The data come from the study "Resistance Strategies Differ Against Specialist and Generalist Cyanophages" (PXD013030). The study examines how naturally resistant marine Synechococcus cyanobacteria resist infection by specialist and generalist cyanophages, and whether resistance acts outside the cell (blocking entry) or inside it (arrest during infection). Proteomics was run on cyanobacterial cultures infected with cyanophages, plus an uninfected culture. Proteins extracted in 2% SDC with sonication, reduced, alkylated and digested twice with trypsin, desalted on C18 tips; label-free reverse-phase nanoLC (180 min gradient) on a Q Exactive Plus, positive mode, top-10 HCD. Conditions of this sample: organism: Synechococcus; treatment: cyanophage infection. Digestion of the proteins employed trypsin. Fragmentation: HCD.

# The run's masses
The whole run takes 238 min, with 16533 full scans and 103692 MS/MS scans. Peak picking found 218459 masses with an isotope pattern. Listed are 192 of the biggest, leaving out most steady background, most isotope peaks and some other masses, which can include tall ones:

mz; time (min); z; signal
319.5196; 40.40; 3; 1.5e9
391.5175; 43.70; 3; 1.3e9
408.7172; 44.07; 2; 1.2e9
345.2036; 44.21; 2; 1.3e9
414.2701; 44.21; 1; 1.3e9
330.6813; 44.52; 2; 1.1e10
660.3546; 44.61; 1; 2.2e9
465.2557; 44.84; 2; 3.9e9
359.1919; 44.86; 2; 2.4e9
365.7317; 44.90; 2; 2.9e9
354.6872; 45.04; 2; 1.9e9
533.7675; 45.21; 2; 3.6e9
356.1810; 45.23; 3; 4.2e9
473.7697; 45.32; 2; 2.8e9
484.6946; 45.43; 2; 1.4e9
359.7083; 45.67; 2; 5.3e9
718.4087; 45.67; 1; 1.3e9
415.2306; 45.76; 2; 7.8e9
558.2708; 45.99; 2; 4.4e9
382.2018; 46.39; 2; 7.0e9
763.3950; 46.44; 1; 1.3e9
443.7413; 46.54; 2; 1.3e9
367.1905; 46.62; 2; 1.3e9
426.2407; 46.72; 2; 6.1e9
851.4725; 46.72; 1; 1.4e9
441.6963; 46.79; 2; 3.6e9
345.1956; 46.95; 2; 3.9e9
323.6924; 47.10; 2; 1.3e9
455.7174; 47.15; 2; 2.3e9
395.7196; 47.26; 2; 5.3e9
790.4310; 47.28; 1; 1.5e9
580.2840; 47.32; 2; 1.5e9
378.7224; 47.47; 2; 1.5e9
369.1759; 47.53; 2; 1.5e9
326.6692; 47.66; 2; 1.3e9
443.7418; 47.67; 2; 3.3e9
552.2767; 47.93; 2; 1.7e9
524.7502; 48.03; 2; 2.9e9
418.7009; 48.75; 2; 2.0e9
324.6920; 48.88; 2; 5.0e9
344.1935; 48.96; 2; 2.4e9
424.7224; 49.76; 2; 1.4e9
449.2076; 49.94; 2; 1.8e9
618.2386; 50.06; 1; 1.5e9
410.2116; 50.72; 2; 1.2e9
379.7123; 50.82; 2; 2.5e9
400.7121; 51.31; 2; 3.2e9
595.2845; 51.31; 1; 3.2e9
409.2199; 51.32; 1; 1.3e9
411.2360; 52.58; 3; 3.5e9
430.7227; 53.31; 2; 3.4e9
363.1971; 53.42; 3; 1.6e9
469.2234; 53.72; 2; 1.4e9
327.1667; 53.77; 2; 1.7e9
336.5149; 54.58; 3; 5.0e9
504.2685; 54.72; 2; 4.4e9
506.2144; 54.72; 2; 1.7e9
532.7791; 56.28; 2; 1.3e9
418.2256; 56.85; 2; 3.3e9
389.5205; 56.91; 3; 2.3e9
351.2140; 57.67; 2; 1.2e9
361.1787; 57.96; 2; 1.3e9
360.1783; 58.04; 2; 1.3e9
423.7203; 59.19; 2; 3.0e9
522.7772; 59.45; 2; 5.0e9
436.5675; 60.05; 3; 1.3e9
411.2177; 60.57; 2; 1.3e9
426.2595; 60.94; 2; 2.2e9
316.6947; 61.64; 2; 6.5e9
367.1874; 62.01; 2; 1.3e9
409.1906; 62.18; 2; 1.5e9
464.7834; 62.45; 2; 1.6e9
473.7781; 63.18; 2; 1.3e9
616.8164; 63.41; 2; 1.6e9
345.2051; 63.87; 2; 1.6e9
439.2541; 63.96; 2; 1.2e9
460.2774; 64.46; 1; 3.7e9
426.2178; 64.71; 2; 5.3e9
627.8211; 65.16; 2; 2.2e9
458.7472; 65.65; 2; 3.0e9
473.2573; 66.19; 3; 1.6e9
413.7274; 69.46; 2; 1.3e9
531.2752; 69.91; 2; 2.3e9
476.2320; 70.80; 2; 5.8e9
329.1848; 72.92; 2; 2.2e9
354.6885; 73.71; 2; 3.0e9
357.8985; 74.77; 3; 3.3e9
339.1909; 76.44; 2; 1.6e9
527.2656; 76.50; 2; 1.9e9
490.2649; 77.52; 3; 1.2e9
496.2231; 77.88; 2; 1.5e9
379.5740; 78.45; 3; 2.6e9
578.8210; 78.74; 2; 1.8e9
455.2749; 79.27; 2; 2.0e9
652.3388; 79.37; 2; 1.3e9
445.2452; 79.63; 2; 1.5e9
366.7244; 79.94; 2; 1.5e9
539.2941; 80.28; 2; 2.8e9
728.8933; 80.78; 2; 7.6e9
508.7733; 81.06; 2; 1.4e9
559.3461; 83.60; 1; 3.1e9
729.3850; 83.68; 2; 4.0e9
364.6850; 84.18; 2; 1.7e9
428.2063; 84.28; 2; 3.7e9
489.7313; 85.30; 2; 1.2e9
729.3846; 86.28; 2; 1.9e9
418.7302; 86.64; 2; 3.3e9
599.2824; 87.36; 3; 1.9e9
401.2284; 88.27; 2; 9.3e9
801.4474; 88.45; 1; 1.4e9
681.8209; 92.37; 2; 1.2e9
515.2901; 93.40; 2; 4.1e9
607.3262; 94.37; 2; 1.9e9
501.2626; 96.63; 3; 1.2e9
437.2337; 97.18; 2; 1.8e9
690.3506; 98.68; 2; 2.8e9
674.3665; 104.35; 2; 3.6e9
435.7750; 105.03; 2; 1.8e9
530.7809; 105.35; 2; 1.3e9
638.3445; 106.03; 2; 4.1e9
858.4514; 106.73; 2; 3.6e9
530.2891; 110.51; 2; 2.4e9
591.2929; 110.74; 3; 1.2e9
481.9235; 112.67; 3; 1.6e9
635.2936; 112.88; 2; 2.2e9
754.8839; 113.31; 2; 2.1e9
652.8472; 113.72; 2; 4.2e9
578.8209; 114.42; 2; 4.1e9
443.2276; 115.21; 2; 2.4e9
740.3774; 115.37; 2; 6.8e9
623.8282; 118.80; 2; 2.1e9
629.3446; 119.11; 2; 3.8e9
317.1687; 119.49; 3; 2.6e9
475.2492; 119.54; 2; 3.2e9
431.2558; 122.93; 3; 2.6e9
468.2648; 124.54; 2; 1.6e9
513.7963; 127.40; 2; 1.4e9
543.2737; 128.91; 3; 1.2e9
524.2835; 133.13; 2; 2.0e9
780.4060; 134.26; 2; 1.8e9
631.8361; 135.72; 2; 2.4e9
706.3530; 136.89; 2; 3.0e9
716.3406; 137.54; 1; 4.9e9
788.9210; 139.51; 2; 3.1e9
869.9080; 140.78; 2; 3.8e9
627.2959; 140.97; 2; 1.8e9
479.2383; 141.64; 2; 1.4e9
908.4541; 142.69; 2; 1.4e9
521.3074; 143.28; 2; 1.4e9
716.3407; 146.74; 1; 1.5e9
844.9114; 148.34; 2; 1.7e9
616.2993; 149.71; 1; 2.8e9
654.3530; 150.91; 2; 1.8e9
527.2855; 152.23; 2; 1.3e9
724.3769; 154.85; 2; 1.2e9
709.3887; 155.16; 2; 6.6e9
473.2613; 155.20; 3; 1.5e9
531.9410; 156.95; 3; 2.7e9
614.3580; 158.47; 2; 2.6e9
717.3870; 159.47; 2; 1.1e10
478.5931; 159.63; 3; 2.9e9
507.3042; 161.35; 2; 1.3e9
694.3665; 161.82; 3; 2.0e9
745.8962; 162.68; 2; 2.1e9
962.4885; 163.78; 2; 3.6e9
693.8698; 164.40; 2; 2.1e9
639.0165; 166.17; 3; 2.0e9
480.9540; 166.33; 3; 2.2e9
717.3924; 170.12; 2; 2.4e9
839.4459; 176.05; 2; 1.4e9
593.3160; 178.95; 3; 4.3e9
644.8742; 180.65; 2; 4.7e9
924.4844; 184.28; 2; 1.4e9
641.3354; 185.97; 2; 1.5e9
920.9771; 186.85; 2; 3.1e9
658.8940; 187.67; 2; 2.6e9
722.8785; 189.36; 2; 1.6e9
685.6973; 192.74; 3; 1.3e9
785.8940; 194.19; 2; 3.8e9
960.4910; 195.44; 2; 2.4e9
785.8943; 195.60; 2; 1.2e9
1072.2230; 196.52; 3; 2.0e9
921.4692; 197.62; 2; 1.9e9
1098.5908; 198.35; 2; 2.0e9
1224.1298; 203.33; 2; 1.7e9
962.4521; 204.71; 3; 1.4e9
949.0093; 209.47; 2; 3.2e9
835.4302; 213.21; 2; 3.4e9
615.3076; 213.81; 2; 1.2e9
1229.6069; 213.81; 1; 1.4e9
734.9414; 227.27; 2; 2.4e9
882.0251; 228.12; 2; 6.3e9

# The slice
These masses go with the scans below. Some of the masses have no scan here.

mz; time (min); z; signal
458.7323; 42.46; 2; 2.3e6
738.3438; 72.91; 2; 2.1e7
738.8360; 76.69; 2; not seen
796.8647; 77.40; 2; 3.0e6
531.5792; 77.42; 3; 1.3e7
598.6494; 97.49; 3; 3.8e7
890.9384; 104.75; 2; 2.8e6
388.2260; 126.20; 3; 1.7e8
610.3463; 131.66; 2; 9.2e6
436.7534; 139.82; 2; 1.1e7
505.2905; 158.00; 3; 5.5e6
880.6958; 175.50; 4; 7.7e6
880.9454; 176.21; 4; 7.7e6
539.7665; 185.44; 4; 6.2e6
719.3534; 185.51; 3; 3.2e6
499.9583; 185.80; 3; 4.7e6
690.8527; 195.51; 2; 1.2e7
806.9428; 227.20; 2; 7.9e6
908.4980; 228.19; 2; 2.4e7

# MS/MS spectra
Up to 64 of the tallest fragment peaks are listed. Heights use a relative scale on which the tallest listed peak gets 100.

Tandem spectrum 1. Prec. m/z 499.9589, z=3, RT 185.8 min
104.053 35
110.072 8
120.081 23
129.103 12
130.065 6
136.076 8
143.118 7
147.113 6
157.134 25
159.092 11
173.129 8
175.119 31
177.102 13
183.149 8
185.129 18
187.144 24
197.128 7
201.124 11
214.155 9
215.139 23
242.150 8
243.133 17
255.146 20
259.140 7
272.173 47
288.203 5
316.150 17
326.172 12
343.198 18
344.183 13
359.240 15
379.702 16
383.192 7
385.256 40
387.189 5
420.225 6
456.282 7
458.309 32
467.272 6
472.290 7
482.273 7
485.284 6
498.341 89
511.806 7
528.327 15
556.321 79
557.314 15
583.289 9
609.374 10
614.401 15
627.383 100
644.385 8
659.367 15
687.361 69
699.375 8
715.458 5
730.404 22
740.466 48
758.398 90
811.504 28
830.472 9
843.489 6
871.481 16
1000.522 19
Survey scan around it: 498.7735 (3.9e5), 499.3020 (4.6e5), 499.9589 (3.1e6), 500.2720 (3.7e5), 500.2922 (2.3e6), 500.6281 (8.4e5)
Peak labels: y1 = 175.119 | y2 = 272.173 | y3 = 385.256 | y4 = 498.341 | y5 = 627.383 | y6 = 740.466 | y7 = 811.504 | b5 = 485.284 | b6 = 556.321 | b7 = 687.361 | b7++ = 344.183 | b8 = 758.398 | b8++ = 379.702 | b9 = 871.481 | b10 = 1000.522 | y2-NH3 = 255.146 | y5-H2O = 609.374 | b5-H2O = 467.272 | a6 = 528.327 | a7 = 659.367 | a8 = 730.404 | a9 = 843.489 | int AL-CO = 157.134 | int LS-CO = 173.129 | int AL = 185.129 | int LS = 201.124 | int LE-CO = 215.139 | int GAL = 242.150 | int LE = 243.133 | int ALSA = 343.198 | M immonium = 104.053
Candidate sequences:
1. RGALSAMALELLPR (99%)

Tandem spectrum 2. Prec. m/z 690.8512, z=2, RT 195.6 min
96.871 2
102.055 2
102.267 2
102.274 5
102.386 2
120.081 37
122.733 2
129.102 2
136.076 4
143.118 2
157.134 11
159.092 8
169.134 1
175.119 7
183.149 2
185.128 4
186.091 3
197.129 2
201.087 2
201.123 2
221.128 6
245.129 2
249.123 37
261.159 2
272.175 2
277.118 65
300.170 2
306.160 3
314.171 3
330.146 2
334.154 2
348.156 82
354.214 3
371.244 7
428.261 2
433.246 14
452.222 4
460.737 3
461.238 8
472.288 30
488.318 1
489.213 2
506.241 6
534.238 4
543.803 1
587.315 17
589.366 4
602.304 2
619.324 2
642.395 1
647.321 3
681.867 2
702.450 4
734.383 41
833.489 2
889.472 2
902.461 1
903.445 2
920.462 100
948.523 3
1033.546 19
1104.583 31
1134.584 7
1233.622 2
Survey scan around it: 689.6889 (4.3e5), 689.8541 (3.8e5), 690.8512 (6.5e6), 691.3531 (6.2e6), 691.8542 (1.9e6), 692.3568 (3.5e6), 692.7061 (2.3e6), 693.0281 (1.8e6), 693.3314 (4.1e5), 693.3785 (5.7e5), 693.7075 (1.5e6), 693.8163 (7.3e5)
Peak labels: y1 = 175.119 | y3 = 371.244 | y4 = 472.288 | y5 = 587.315 | y6 = 734.383 | y7 = 920.462 | y7++ = 460.737 | y8 = 1033.546 | y9 = 1104.583 | y10 = 1233.622 | b2 = 277.118 | b3 = 348.156 | b4 = 461.238 | b5 = 647.321 | y3-NH3 = 354.214 | y7-NH3++ = 452.222 | b3-H2O = 330.146 | a2 = 249.123 | a4 = 433.246 | a5 = 619.324 | int AI-CO = 157.134 | int PV-CO = 169.134 | int AI = 185.128 | int PV = 197.129 | int EA = 201.087 | int IW-CO = 272.175 | int IW = 300.170 | int WF-CO = 306.160 | int EAI = 314.171 | int WF = 334.154 | E immonium = 102.055 | F immonium = 120.081 | W immonium = 159.092
Candidate sequences:
1. FEAIWFDTPVR (99%)

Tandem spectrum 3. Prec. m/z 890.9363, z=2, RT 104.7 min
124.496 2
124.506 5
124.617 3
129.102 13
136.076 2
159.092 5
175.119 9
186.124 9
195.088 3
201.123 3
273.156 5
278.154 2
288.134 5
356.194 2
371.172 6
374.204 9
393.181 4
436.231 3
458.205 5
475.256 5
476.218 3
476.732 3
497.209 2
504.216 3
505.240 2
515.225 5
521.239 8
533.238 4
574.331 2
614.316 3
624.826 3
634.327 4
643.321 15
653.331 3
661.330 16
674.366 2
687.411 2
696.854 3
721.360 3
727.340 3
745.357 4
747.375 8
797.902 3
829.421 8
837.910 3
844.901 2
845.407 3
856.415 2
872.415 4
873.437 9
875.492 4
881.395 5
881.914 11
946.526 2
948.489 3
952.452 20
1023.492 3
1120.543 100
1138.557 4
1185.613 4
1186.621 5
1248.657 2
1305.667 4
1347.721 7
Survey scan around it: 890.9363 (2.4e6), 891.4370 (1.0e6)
Peak labels: y1 = 175.119 | y5 = 643.321 | y8 = 952.452 | y8++ = 476.732 | y9 = 1023.492 | y10 = 1120.543 | y11 = 1248.657 | y11++ = 624.826 | y12 = 1305.667 | y12++ = 653.331 | y13++ = 696.854 | y14++ = 747.375 | y15++ = 797.902 | b2 = 288.134 | b4 = 476.218 | b5 = 533.238 | b6 = 661.330 | b8 = 829.421 | b11 = 1138.557 | b3-H2O = 371.172 | b4-H2O = 458.205 | b5-H2O = 515.225 | a5 = 505.240 | int GK = 186.124 | int SGK = 273.156 | int TSGK = 374.204 | Y immonium = 136.076 | W immonium = 159.092
Candidate sequences:
1. WTTSGKPAPPDYYAAR (99%)

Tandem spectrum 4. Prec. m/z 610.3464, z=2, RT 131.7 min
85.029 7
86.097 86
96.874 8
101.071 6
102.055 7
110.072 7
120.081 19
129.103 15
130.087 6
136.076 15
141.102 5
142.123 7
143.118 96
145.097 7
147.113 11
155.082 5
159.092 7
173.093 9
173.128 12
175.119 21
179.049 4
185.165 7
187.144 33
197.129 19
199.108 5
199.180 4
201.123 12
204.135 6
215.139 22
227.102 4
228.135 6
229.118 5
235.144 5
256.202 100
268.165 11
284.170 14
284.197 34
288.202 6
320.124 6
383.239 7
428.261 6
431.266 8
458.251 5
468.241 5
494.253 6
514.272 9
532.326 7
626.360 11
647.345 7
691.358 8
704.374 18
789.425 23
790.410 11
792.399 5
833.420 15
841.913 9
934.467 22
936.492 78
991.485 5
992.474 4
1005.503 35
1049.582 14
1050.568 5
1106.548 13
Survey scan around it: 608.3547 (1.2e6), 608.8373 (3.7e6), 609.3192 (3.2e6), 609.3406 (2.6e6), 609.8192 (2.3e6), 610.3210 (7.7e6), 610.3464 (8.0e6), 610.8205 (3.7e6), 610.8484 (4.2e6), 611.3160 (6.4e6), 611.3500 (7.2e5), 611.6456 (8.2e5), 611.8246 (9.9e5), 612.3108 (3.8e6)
Peak labels: y1 = 147.113 | y2 = 284.170 | y3 = 383.239 | y6 = 626.360 | y7 = 789.425 | y8 = 936.492 | y9 = 1049.582 | b2 = 284.197 | b3 = 431.266 | y1-H2O = 129.103 | y1-NH3 = 130.087 | a1 = 143.118 | a2 = 256.202 | L/I immonium = 86.097 | H immonium = 110.072 | F immonium = 120.081 | Y immonium = 136.076
Candidate sequences:
1. (cam)-ILFYSGVVHK (80%)
2. anything else (20%)

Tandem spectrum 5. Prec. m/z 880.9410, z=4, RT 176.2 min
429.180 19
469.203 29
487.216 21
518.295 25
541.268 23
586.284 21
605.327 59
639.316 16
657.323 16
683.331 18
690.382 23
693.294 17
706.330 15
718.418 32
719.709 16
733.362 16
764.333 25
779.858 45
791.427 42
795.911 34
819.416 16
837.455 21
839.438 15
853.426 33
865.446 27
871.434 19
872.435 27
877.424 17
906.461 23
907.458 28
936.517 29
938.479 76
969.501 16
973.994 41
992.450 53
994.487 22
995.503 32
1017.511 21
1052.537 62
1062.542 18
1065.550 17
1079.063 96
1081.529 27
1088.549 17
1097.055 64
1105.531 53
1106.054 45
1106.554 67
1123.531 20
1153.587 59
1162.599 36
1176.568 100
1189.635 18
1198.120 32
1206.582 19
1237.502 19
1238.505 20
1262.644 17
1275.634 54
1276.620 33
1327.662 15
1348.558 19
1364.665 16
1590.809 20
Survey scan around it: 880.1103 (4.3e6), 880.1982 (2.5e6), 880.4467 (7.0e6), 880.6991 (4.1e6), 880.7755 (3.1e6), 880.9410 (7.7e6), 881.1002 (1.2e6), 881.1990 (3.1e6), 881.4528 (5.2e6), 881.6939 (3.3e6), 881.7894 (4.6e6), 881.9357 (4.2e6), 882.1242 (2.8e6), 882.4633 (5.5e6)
Peak labels: y4 = 518.295 | y5 = 605.327 | y6 = 718.418 | y7 = 865.446 | y8 = 994.487 | y9 = 1123.531 | y30+++ = 1106.554 | b8 = 837.455 | b9 = 936.517 | b18++ = 969.501 | b20++ = 1062.542 | b21++ = 1106.054 | b22++ = 1162.599 | b23++ = 1198.120 | b24++ = 1262.644 | y9-H2O = 1105.531 | y10-H2O = 1176.568 | b21-H2O++ = 1097.055 | b22-H2O++ = 1153.587
Candidate sequences:
1. TVATVDHIVPTTSQSRPFADSLAEEM(ox)LSTLER via the M+3 peak (90%)

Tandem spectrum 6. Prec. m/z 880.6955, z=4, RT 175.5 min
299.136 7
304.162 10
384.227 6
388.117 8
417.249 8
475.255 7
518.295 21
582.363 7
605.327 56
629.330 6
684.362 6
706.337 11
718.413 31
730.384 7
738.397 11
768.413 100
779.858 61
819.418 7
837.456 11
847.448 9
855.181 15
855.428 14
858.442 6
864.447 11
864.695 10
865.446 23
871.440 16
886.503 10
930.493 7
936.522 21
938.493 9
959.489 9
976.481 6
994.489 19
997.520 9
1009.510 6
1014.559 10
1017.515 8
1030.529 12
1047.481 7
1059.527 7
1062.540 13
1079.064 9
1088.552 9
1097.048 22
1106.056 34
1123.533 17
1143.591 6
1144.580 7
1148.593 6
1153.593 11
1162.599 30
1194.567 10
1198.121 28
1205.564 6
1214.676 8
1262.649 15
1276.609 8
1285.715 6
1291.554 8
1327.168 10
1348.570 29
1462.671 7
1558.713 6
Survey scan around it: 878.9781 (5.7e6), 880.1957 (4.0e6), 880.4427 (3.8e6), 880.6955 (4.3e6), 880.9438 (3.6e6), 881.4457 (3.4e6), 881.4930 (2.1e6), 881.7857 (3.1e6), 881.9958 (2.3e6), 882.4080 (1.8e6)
Peak labels: y2 = 304.162 | y3 = 417.249 | y4 = 518.295 | y5 = 605.327 | y6 = 718.413 | y7 = 865.446 | y8 = 994.489 | y9 = 1123.533 | y10 = 1194.567 | b8 = 837.456 | b9 = 936.522 | b16++ = 847.448 | b20++ = 1062.540 | b21++ = 1106.056 | b22++ = 1162.599 | b23++ = 1198.121 | b24++ = 1262.649 | b25++ = 1327.168 | y8-CH4SO = 930.493 | y8-H2O = 976.481 | b21-H2O++ = 1097.048 | b22-H2O++ = 1153.593
Candidate sequences:
1. TVATVDHIVPTTSQSRPFADSLAEEM(ox)LSTLER via the M+2 peak (90%)

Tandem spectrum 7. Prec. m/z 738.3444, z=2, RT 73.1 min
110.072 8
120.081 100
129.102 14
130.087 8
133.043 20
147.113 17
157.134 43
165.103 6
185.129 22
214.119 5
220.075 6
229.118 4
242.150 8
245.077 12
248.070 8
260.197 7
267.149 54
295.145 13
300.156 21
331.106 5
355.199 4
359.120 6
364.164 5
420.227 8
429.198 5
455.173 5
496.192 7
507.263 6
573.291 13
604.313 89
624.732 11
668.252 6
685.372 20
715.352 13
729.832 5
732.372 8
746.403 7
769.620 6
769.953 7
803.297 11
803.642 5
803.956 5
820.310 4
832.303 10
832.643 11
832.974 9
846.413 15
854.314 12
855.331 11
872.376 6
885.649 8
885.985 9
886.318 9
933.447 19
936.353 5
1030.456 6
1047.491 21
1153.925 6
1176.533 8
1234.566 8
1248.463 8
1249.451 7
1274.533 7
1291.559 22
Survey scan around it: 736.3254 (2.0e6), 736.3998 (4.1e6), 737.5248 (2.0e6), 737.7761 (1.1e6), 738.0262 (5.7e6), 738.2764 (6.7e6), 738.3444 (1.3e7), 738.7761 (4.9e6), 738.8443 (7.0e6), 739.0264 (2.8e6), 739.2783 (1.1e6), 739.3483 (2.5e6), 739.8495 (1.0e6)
Peak labels: y1 = 147.113 | y2 = 260.197 | y3 = 420.227 | y4 = 507.263 | y5 = 604.313 | y6 = 732.372 | y7 = 846.413 | y8 = 933.447 | y9 = 1047.491 | y10 = 1176.533 | y11 = 1291.559 | b2 = 185.129 | b3 = 300.156 | b4 = 429.198 | b8 = 872.376 | y1-H2O = 129.102 | y1-NH3 = 130.087 | y6-NH3 = 715.352 | y9-NH3 = 1030.456 | y11-NH3 = 1274.533 | a2 = 157.134 | precursor-NH3++ = 729.832 | int SC(cam)-CO = 220.075 | int LD = 229.118 | int DE = 245.077 | int SC(cam) = 248.070 | int DEN = 359.120 | C(cam) immonium = 133.043
Candidate sequences:
1. ALDENSNQPSC(cam)LK (99%)
Looks chimeric with: FFC(cam)STSC(cam)STGHANNEPC(cam)HGEGSC(cam)GC(cam)K (4+, m/z 737.78): b2 = 295.145 | y3 = 364.164 | b3 = 455.173 | y6 = 668.252 | y8 = 854.314 | y11 = 1248.463

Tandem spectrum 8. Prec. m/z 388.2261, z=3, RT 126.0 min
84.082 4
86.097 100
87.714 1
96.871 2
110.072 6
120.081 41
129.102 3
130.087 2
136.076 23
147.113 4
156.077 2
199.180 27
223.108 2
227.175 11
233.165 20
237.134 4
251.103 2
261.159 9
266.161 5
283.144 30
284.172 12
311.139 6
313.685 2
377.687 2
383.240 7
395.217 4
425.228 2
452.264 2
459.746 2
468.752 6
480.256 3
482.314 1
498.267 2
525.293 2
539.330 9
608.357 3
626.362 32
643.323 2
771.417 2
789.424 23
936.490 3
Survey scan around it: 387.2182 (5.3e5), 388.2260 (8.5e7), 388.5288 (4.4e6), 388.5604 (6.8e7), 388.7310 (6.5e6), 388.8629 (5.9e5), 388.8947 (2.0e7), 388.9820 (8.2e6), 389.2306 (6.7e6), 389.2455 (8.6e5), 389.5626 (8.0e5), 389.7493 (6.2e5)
Peak labels: y1 = 147.113 | y2 = 284.172 | y3 = 383.240 | y4 = 482.314 | y5 = 539.330 | y6 = 626.362 | y6++ = 313.685 | y7 = 789.424 | y7++ = 395.217 | y8 = 936.490 | y8++ = 468.752 | y9++ = 525.293 | b2 = 227.175 | y1-H2O = 129.102 | y1-NH3 = 130.087 | y2-H2O = 266.161 | y6-H2O = 608.357 | y7-H2O = 771.417 | y8-H2O++ = 459.746 | a2 = 199.180 | int YS-CO = 223.108 | int LF-CO = 233.165 | int VH = 237.134 | int YS = 251.103 | int LF = 261.159 | int FY-CO = 283.144 | int FY = 311.139 | K-NH3 immonium = 84.082 | L/I immonium = 86.097 | H immonium = 110.072 | F immonium = 120.081 | Y immonium = 136.076
Candidate sequences:
1. ILFYSGVVHK (99%)

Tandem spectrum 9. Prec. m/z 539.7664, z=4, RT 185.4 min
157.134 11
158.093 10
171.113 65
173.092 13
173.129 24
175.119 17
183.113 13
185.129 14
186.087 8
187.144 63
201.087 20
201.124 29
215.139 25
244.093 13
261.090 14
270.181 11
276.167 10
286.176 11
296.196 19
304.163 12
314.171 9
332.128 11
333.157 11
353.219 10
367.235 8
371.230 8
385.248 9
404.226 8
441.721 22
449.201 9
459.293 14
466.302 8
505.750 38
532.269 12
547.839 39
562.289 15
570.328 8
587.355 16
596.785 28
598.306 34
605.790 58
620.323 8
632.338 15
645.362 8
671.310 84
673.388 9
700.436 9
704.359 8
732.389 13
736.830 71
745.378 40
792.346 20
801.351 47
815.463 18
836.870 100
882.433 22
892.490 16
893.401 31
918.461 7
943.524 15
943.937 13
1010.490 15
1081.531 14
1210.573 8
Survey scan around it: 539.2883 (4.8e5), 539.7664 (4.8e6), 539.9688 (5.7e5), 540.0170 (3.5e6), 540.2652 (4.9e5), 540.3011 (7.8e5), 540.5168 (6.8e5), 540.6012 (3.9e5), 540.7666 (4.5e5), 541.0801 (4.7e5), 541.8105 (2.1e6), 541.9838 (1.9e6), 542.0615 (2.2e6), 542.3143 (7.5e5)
Peak labels: y1 = 175.119 | y2 = 276.167 | y3 = 404.226 | y5 = 598.306 | y6 = 745.378 | y7 = 882.433 | y7++ = 441.721 | y9 = 1010.490 | y9++ = 505.750 | y10 = 1081.531 | y11 = 1210.573 | y11++ = 605.790 | y12++ = 671.310 | y13++ = 736.830 | y14++ = 801.351 | y15++ = 836.870 | y17++ = 943.937 | b2 = 171.113 | b3 = 270.181 | b4 = 371.230 | y1-NH3 = 158.093 | y11-H2O++ = 596.785 | y14-H2O++ = 792.346 | b4-H2O = 353.219 | b5-H2O = 466.302 | int LA-CO = 157.134 | int AE-CO = 173.092 | int VT-CO = 173.129 | int VT-H2O = 183.113 | int LA = 185.129 | int TL-CO = 187.144 | int AE = 201.087 | int VT = 201.124 | int TL = 215.139 | int EM = 261.090 | int TLA = 286.176 | int LAE = 314.171 | int AEM = 332.128 | int VTLA = 385.248
Candidate sequences:
1. AVVTLAEMMEAGAHFGHQTR (99%)

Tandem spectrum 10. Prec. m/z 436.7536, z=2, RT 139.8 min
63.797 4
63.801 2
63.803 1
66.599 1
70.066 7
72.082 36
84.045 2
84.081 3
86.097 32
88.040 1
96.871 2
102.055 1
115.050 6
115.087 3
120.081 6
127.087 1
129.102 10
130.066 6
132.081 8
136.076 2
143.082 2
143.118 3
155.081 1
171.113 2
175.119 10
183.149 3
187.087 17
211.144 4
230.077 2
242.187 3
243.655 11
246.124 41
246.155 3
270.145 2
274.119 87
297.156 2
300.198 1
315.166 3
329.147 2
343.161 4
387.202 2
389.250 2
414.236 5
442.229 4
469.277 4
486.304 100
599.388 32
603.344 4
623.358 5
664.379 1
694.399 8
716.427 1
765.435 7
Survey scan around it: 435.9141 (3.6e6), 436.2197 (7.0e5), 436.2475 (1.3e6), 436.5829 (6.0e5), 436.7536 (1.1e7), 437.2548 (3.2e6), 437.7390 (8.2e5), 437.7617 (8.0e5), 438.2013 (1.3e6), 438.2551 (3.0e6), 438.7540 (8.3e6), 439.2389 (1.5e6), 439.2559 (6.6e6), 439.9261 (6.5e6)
Peak labels: y1 = 175.119 | y3 = 389.250 | y4 = 486.304 | y4++ = 243.655 | y5 = 599.388 | y5++ = 300.198 | b2 = 274.119 | b3 = 387.202 | y4-NH3 = 469.277 | a2 = 246.124 | int IP-CO = 183.149 | int IP = 211.144 | P immonium = 70.066 | L/I immonium = 86.097
Candidate sequences:
1. SWIPLTR (80%)
2. anything else (20%)

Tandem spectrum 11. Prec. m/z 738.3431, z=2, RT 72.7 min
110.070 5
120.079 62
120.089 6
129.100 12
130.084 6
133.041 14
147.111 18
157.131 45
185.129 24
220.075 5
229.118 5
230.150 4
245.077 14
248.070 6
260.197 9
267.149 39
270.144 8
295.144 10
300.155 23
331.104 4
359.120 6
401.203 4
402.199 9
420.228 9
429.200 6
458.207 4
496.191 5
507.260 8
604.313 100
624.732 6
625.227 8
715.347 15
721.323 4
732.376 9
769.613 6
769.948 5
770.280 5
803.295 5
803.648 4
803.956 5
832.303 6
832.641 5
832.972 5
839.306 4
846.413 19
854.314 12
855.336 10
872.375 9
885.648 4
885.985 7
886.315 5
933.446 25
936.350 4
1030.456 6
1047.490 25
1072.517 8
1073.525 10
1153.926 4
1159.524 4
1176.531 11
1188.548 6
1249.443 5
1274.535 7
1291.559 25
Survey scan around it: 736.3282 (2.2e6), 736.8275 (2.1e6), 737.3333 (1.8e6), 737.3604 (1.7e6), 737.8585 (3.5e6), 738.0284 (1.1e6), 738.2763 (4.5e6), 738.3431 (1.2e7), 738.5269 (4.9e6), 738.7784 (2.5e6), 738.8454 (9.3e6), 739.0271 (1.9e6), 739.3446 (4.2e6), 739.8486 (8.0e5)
Same precursor as scan 7 and at about the same time. The peaks in common include that scan's y4, y5, y6, y7, y8, y9, y10 and y11.
Peak labels: y1 = 147.111 | y2 = 260.197 | y3 = 420.228 | y4 = 507.260 | y5 = 604.313 | y6 = 732.376 | y7 = 846.413 | y8 = 933.446 | y9 = 1047.490 | y10 = 1176.531 | y11 = 1291.559 | b2 = 185.129 | b3 = 300.155 | b4 = 429.200 | b8 = 872.375 | y1-NH3 = 130.084 | y6-NH3 = 715.347 | y9-NH3 = 1030.456 | y11-NH3 = 1274.535 | a2 = 157.131 | a4 = 401.203 | int SC(cam)-CO = 220.075 | int LD = 229.118 | int DE = 245.077 | int SC(cam) = 248.070 | int DEN = 359.120 | int PSC(cam)L = 458.207
Candidate sequences:
1. ALDENSNQPSC(cam)LK (99%)

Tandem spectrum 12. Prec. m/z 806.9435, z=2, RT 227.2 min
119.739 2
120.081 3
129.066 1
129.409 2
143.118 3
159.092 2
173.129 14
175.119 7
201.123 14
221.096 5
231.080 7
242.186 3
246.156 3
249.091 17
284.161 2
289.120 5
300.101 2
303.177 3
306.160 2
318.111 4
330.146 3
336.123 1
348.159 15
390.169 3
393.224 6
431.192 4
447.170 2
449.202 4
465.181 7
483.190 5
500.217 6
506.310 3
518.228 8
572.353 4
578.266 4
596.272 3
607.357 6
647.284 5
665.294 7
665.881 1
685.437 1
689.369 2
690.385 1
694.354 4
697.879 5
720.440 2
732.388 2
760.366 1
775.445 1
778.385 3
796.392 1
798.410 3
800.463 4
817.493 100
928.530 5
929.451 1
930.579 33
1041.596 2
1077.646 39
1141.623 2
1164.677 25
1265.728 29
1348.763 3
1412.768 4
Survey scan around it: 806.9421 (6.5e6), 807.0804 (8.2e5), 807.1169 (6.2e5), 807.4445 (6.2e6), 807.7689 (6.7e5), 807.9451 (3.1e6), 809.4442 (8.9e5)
Peak labels: y1 = 175.119 | y2 = 246.156 | y3 = 393.224 | y4 = 506.310 | y5 = 607.357 | y6 = 720.440 | y7 = 817.493 | y8 = 930.579 | y9 = 1077.646 | y10 = 1164.677 | y11 = 1265.728 | y12 = 1412.768 | b2 = 201.123 | b3 = 348.159 | b7 = 796.392 | y7-NH3 = 800.463 | y12-CH4SO = 1348.763 | y12-H2O++ = 697.879 | b3-CH4SO = 284.161 | b3-H2O = 330.146 | b4-H2O = 431.192 | b5-H2O = 518.228 | b6-H2O = 665.294 | b7-H2O = 778.385 | a2 = 173.129 | int M(ox)T-CO = 221.096 | int M(ox)T-H2O = 231.080 | int M(ox)T = 249.091 | int M(ox)TS-H2O = 318.111 | int M(ox)TS = 336.123 | int M(ox)TSF = 483.190 | F immonium = 120.081
Candidate sequences:
1. SIM(ox)TSFLPITLFAR (99%)

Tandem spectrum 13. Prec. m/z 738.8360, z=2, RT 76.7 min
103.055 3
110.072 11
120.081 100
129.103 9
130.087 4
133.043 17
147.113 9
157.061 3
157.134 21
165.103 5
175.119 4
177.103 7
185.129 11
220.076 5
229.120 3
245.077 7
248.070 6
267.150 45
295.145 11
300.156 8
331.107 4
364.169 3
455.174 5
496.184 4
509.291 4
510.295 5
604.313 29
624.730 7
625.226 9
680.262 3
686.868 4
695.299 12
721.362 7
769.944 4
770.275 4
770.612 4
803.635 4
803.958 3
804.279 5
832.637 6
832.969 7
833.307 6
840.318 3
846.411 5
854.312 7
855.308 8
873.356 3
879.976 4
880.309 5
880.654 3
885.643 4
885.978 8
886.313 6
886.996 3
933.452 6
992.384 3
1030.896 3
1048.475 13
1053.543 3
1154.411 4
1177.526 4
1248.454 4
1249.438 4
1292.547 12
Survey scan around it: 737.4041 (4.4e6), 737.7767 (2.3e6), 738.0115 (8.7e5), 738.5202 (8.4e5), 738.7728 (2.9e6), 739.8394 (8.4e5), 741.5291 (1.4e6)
Against scan 7, this peptide measures about 0.98 Da heavier. Recurring here: that scan's b2, b3, y1, y5, y7 and y8. Moved by the same mass: scan 7's b8 to 873.356, y9 to 1048.475, y10 to 1177.526, y11 to 1292.547.
Peak labels: y1 = 147.113 | y5 = 604.313 | y7 = 846.411 | y8 = 933.452 | y9 = 1048.475 | y10 = 1177.526 | y11 = 1292.547 | b2 = 185.129 | b3 = 300.156 | b8 = 873.356 | y1-H2O = 129.103 | y1-NH3 = 130.087 | a2 = 157.134 | C(cam) immonium = 133.043
Candidate sequences:
1. ALDEN(deam)SNQPSC(cam)LK (99%)

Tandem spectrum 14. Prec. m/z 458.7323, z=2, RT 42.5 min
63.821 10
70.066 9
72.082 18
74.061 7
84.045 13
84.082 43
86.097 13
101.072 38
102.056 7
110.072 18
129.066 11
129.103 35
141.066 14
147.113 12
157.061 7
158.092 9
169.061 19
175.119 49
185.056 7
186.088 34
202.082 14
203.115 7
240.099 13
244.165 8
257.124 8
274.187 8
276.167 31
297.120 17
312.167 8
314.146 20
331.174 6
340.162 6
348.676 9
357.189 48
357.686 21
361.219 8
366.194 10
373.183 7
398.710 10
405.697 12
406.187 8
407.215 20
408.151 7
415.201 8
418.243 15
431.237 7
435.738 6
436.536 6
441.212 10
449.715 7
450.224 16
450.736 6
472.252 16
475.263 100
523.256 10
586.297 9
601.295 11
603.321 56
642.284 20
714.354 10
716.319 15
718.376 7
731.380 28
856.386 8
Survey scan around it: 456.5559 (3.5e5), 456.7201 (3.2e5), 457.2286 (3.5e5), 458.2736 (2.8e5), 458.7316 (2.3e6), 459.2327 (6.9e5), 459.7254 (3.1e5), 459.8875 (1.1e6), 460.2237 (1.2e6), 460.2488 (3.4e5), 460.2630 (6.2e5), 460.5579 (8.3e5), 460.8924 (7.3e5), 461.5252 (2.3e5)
Peak labels: y1 = 175.119 | y2 = 274.187 | y3 = 361.219 | y4 = 418.243 | y5 = 475.263 | y6 = 603.321 | y7 = 731.380 | y7++ = 366.194 | b2 = 186.088 | b3 = 314.146 | y6-NH3 = 586.297 | y7-NH3 = 714.354 | y7-H2O++ = 357.189 | b2-NH3 = 169.061 | b3-NH3 = 297.120 | a2 = 158.092 | precursor-NH3++ = 450.224 | int GGS = 202.082 | int QQ = 257.124 | V immonium = 72.082 | Q-NH3 immonium = 84.045 | Q immonium = 101.072
Candidate sequences:
1. ANQQGGSVR (99%)

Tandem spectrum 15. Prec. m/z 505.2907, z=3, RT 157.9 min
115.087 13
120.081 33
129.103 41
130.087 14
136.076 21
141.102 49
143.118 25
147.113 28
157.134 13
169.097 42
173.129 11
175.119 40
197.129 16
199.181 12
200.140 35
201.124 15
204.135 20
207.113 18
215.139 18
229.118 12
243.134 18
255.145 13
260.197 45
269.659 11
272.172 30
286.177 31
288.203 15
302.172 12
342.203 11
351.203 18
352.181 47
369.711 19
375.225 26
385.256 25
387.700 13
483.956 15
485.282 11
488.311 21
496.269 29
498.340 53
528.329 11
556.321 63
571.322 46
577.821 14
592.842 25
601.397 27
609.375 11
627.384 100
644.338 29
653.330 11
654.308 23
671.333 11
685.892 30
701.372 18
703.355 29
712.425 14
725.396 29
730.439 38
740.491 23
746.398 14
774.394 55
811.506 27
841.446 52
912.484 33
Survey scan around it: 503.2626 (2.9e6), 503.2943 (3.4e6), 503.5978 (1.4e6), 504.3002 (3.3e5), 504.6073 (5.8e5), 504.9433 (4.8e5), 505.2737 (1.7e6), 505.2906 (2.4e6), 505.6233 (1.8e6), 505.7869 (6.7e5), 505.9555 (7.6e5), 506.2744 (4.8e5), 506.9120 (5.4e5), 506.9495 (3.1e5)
Compared with scan 1, the neutral mass is about 16.00 Da heavier. Recurring here: that scan's b5, b6, y1, y2, y3, y4, y5 and y7. Moved by the same mass, divided by the ion's charge: that scan's b7 to 703.355, b7++ to 352.181, b8 to 774.394, b8++ to 387.700.
Peak labels: y1 = 175.119 | y2 = 272.172 | y3 = 385.256 | y4 = 498.340 | y5 = 627.384 | y7 = 811.506 | b5 = 485.282 | b6 = 556.321 | b7 = 703.355 | b7++ = 352.181 | b8 = 774.394 | b8++ = 387.700 | y2-NH3 = 255.145 | y5-H2O = 609.375 | b6-H2O++ = 269.659 | a6 = 528.329 | a8 = 746.398 | precursor-CH4SO+++ = 483.956
Candidate sequences:
1. RGALSAM(ox)ALELLPR (99%)

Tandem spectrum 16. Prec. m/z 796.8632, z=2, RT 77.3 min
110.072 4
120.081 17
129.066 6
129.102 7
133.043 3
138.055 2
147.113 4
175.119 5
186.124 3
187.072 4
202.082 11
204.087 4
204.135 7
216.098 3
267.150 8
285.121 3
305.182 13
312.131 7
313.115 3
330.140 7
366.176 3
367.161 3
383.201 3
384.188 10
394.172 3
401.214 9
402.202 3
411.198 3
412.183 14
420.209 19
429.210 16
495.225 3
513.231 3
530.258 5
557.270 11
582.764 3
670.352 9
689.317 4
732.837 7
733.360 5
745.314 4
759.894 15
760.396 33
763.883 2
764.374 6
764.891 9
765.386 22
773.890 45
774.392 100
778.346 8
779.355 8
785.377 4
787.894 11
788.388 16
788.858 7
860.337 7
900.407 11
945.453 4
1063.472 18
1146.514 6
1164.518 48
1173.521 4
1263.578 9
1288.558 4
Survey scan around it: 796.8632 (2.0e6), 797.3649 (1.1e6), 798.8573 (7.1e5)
Peak labels: y1 = 147.113 | y2 = 204.135 | y3 = 305.182 | y4 = 420.209 | y5 = 557.270 | y6 = 670.352 | y7 = 785.377 | y8 = 900.407 | y9 = 1063.472 | y10 = 1164.518 | y10++ = 582.764 | y11 = 1263.578 | y12++ = 689.317 | y13++ = 732.837 | b2 = 129.066 | b3 = 216.098 | b4 = 330.140 | b5 = 429.210 | b6 = 530.258 | b11 = 1173.521 | b12 = 1288.558 | y1-H2O = 129.102 | y2-H2O = 186.124 | y4-H2O = 402.202 | y7-H2O++ = 384.188 | y10-H2O = 1146.514 | b4-H2O = 312.131 | b4-NH3 = 313.115 | b5-H2O = 411.198 | b5-NH3 = 412.183 | b6-NH3 = 513.231 | a5 = 401.214 | int SN = 202.082 | int DIH = 366.176 | H immonium = 110.072
Candidate sequences:
1. GASNVTYDDIHN(deam)TGK (99%)

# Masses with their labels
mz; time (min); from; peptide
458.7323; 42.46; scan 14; ANQQGGSVR
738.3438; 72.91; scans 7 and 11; ALDENSNQPSC(cam)LK
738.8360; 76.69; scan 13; ALDEN(deam)SNQPSC(cam)LK
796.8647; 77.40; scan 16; GASNVTYDDIHN(deam)TGK
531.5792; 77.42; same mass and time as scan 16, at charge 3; GASNVTYDDIHN(deam)TGK
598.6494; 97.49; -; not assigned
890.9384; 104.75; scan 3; WTTSGKPAPPDYYAAR
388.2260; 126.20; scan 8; ILFYSGVVHK
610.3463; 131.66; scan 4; (cam)-ILFYSGVVHK (uncertain)
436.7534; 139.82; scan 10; SWIPLTR (uncertain)
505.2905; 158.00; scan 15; RGALSAM(ox)ALELLPR
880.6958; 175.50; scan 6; TVATVDHIVPTTSQSRPFADSLAEEM(ox)LSTLER via the M+2 peak
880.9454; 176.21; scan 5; TVATVDHIVPTTSQSRPFADSLAEEM(ox)LSTLER via the M+3 peak
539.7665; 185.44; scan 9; AVVTLAEMMEAGAHFGHQTR
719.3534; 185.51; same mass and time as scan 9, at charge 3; AVVTLAEMMEAGAHFGHQTR
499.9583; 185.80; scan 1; RGALSAMALELLPR
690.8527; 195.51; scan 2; FEAIWFDTPVR
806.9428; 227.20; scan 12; SIM(ox)TSFLPITLFAR
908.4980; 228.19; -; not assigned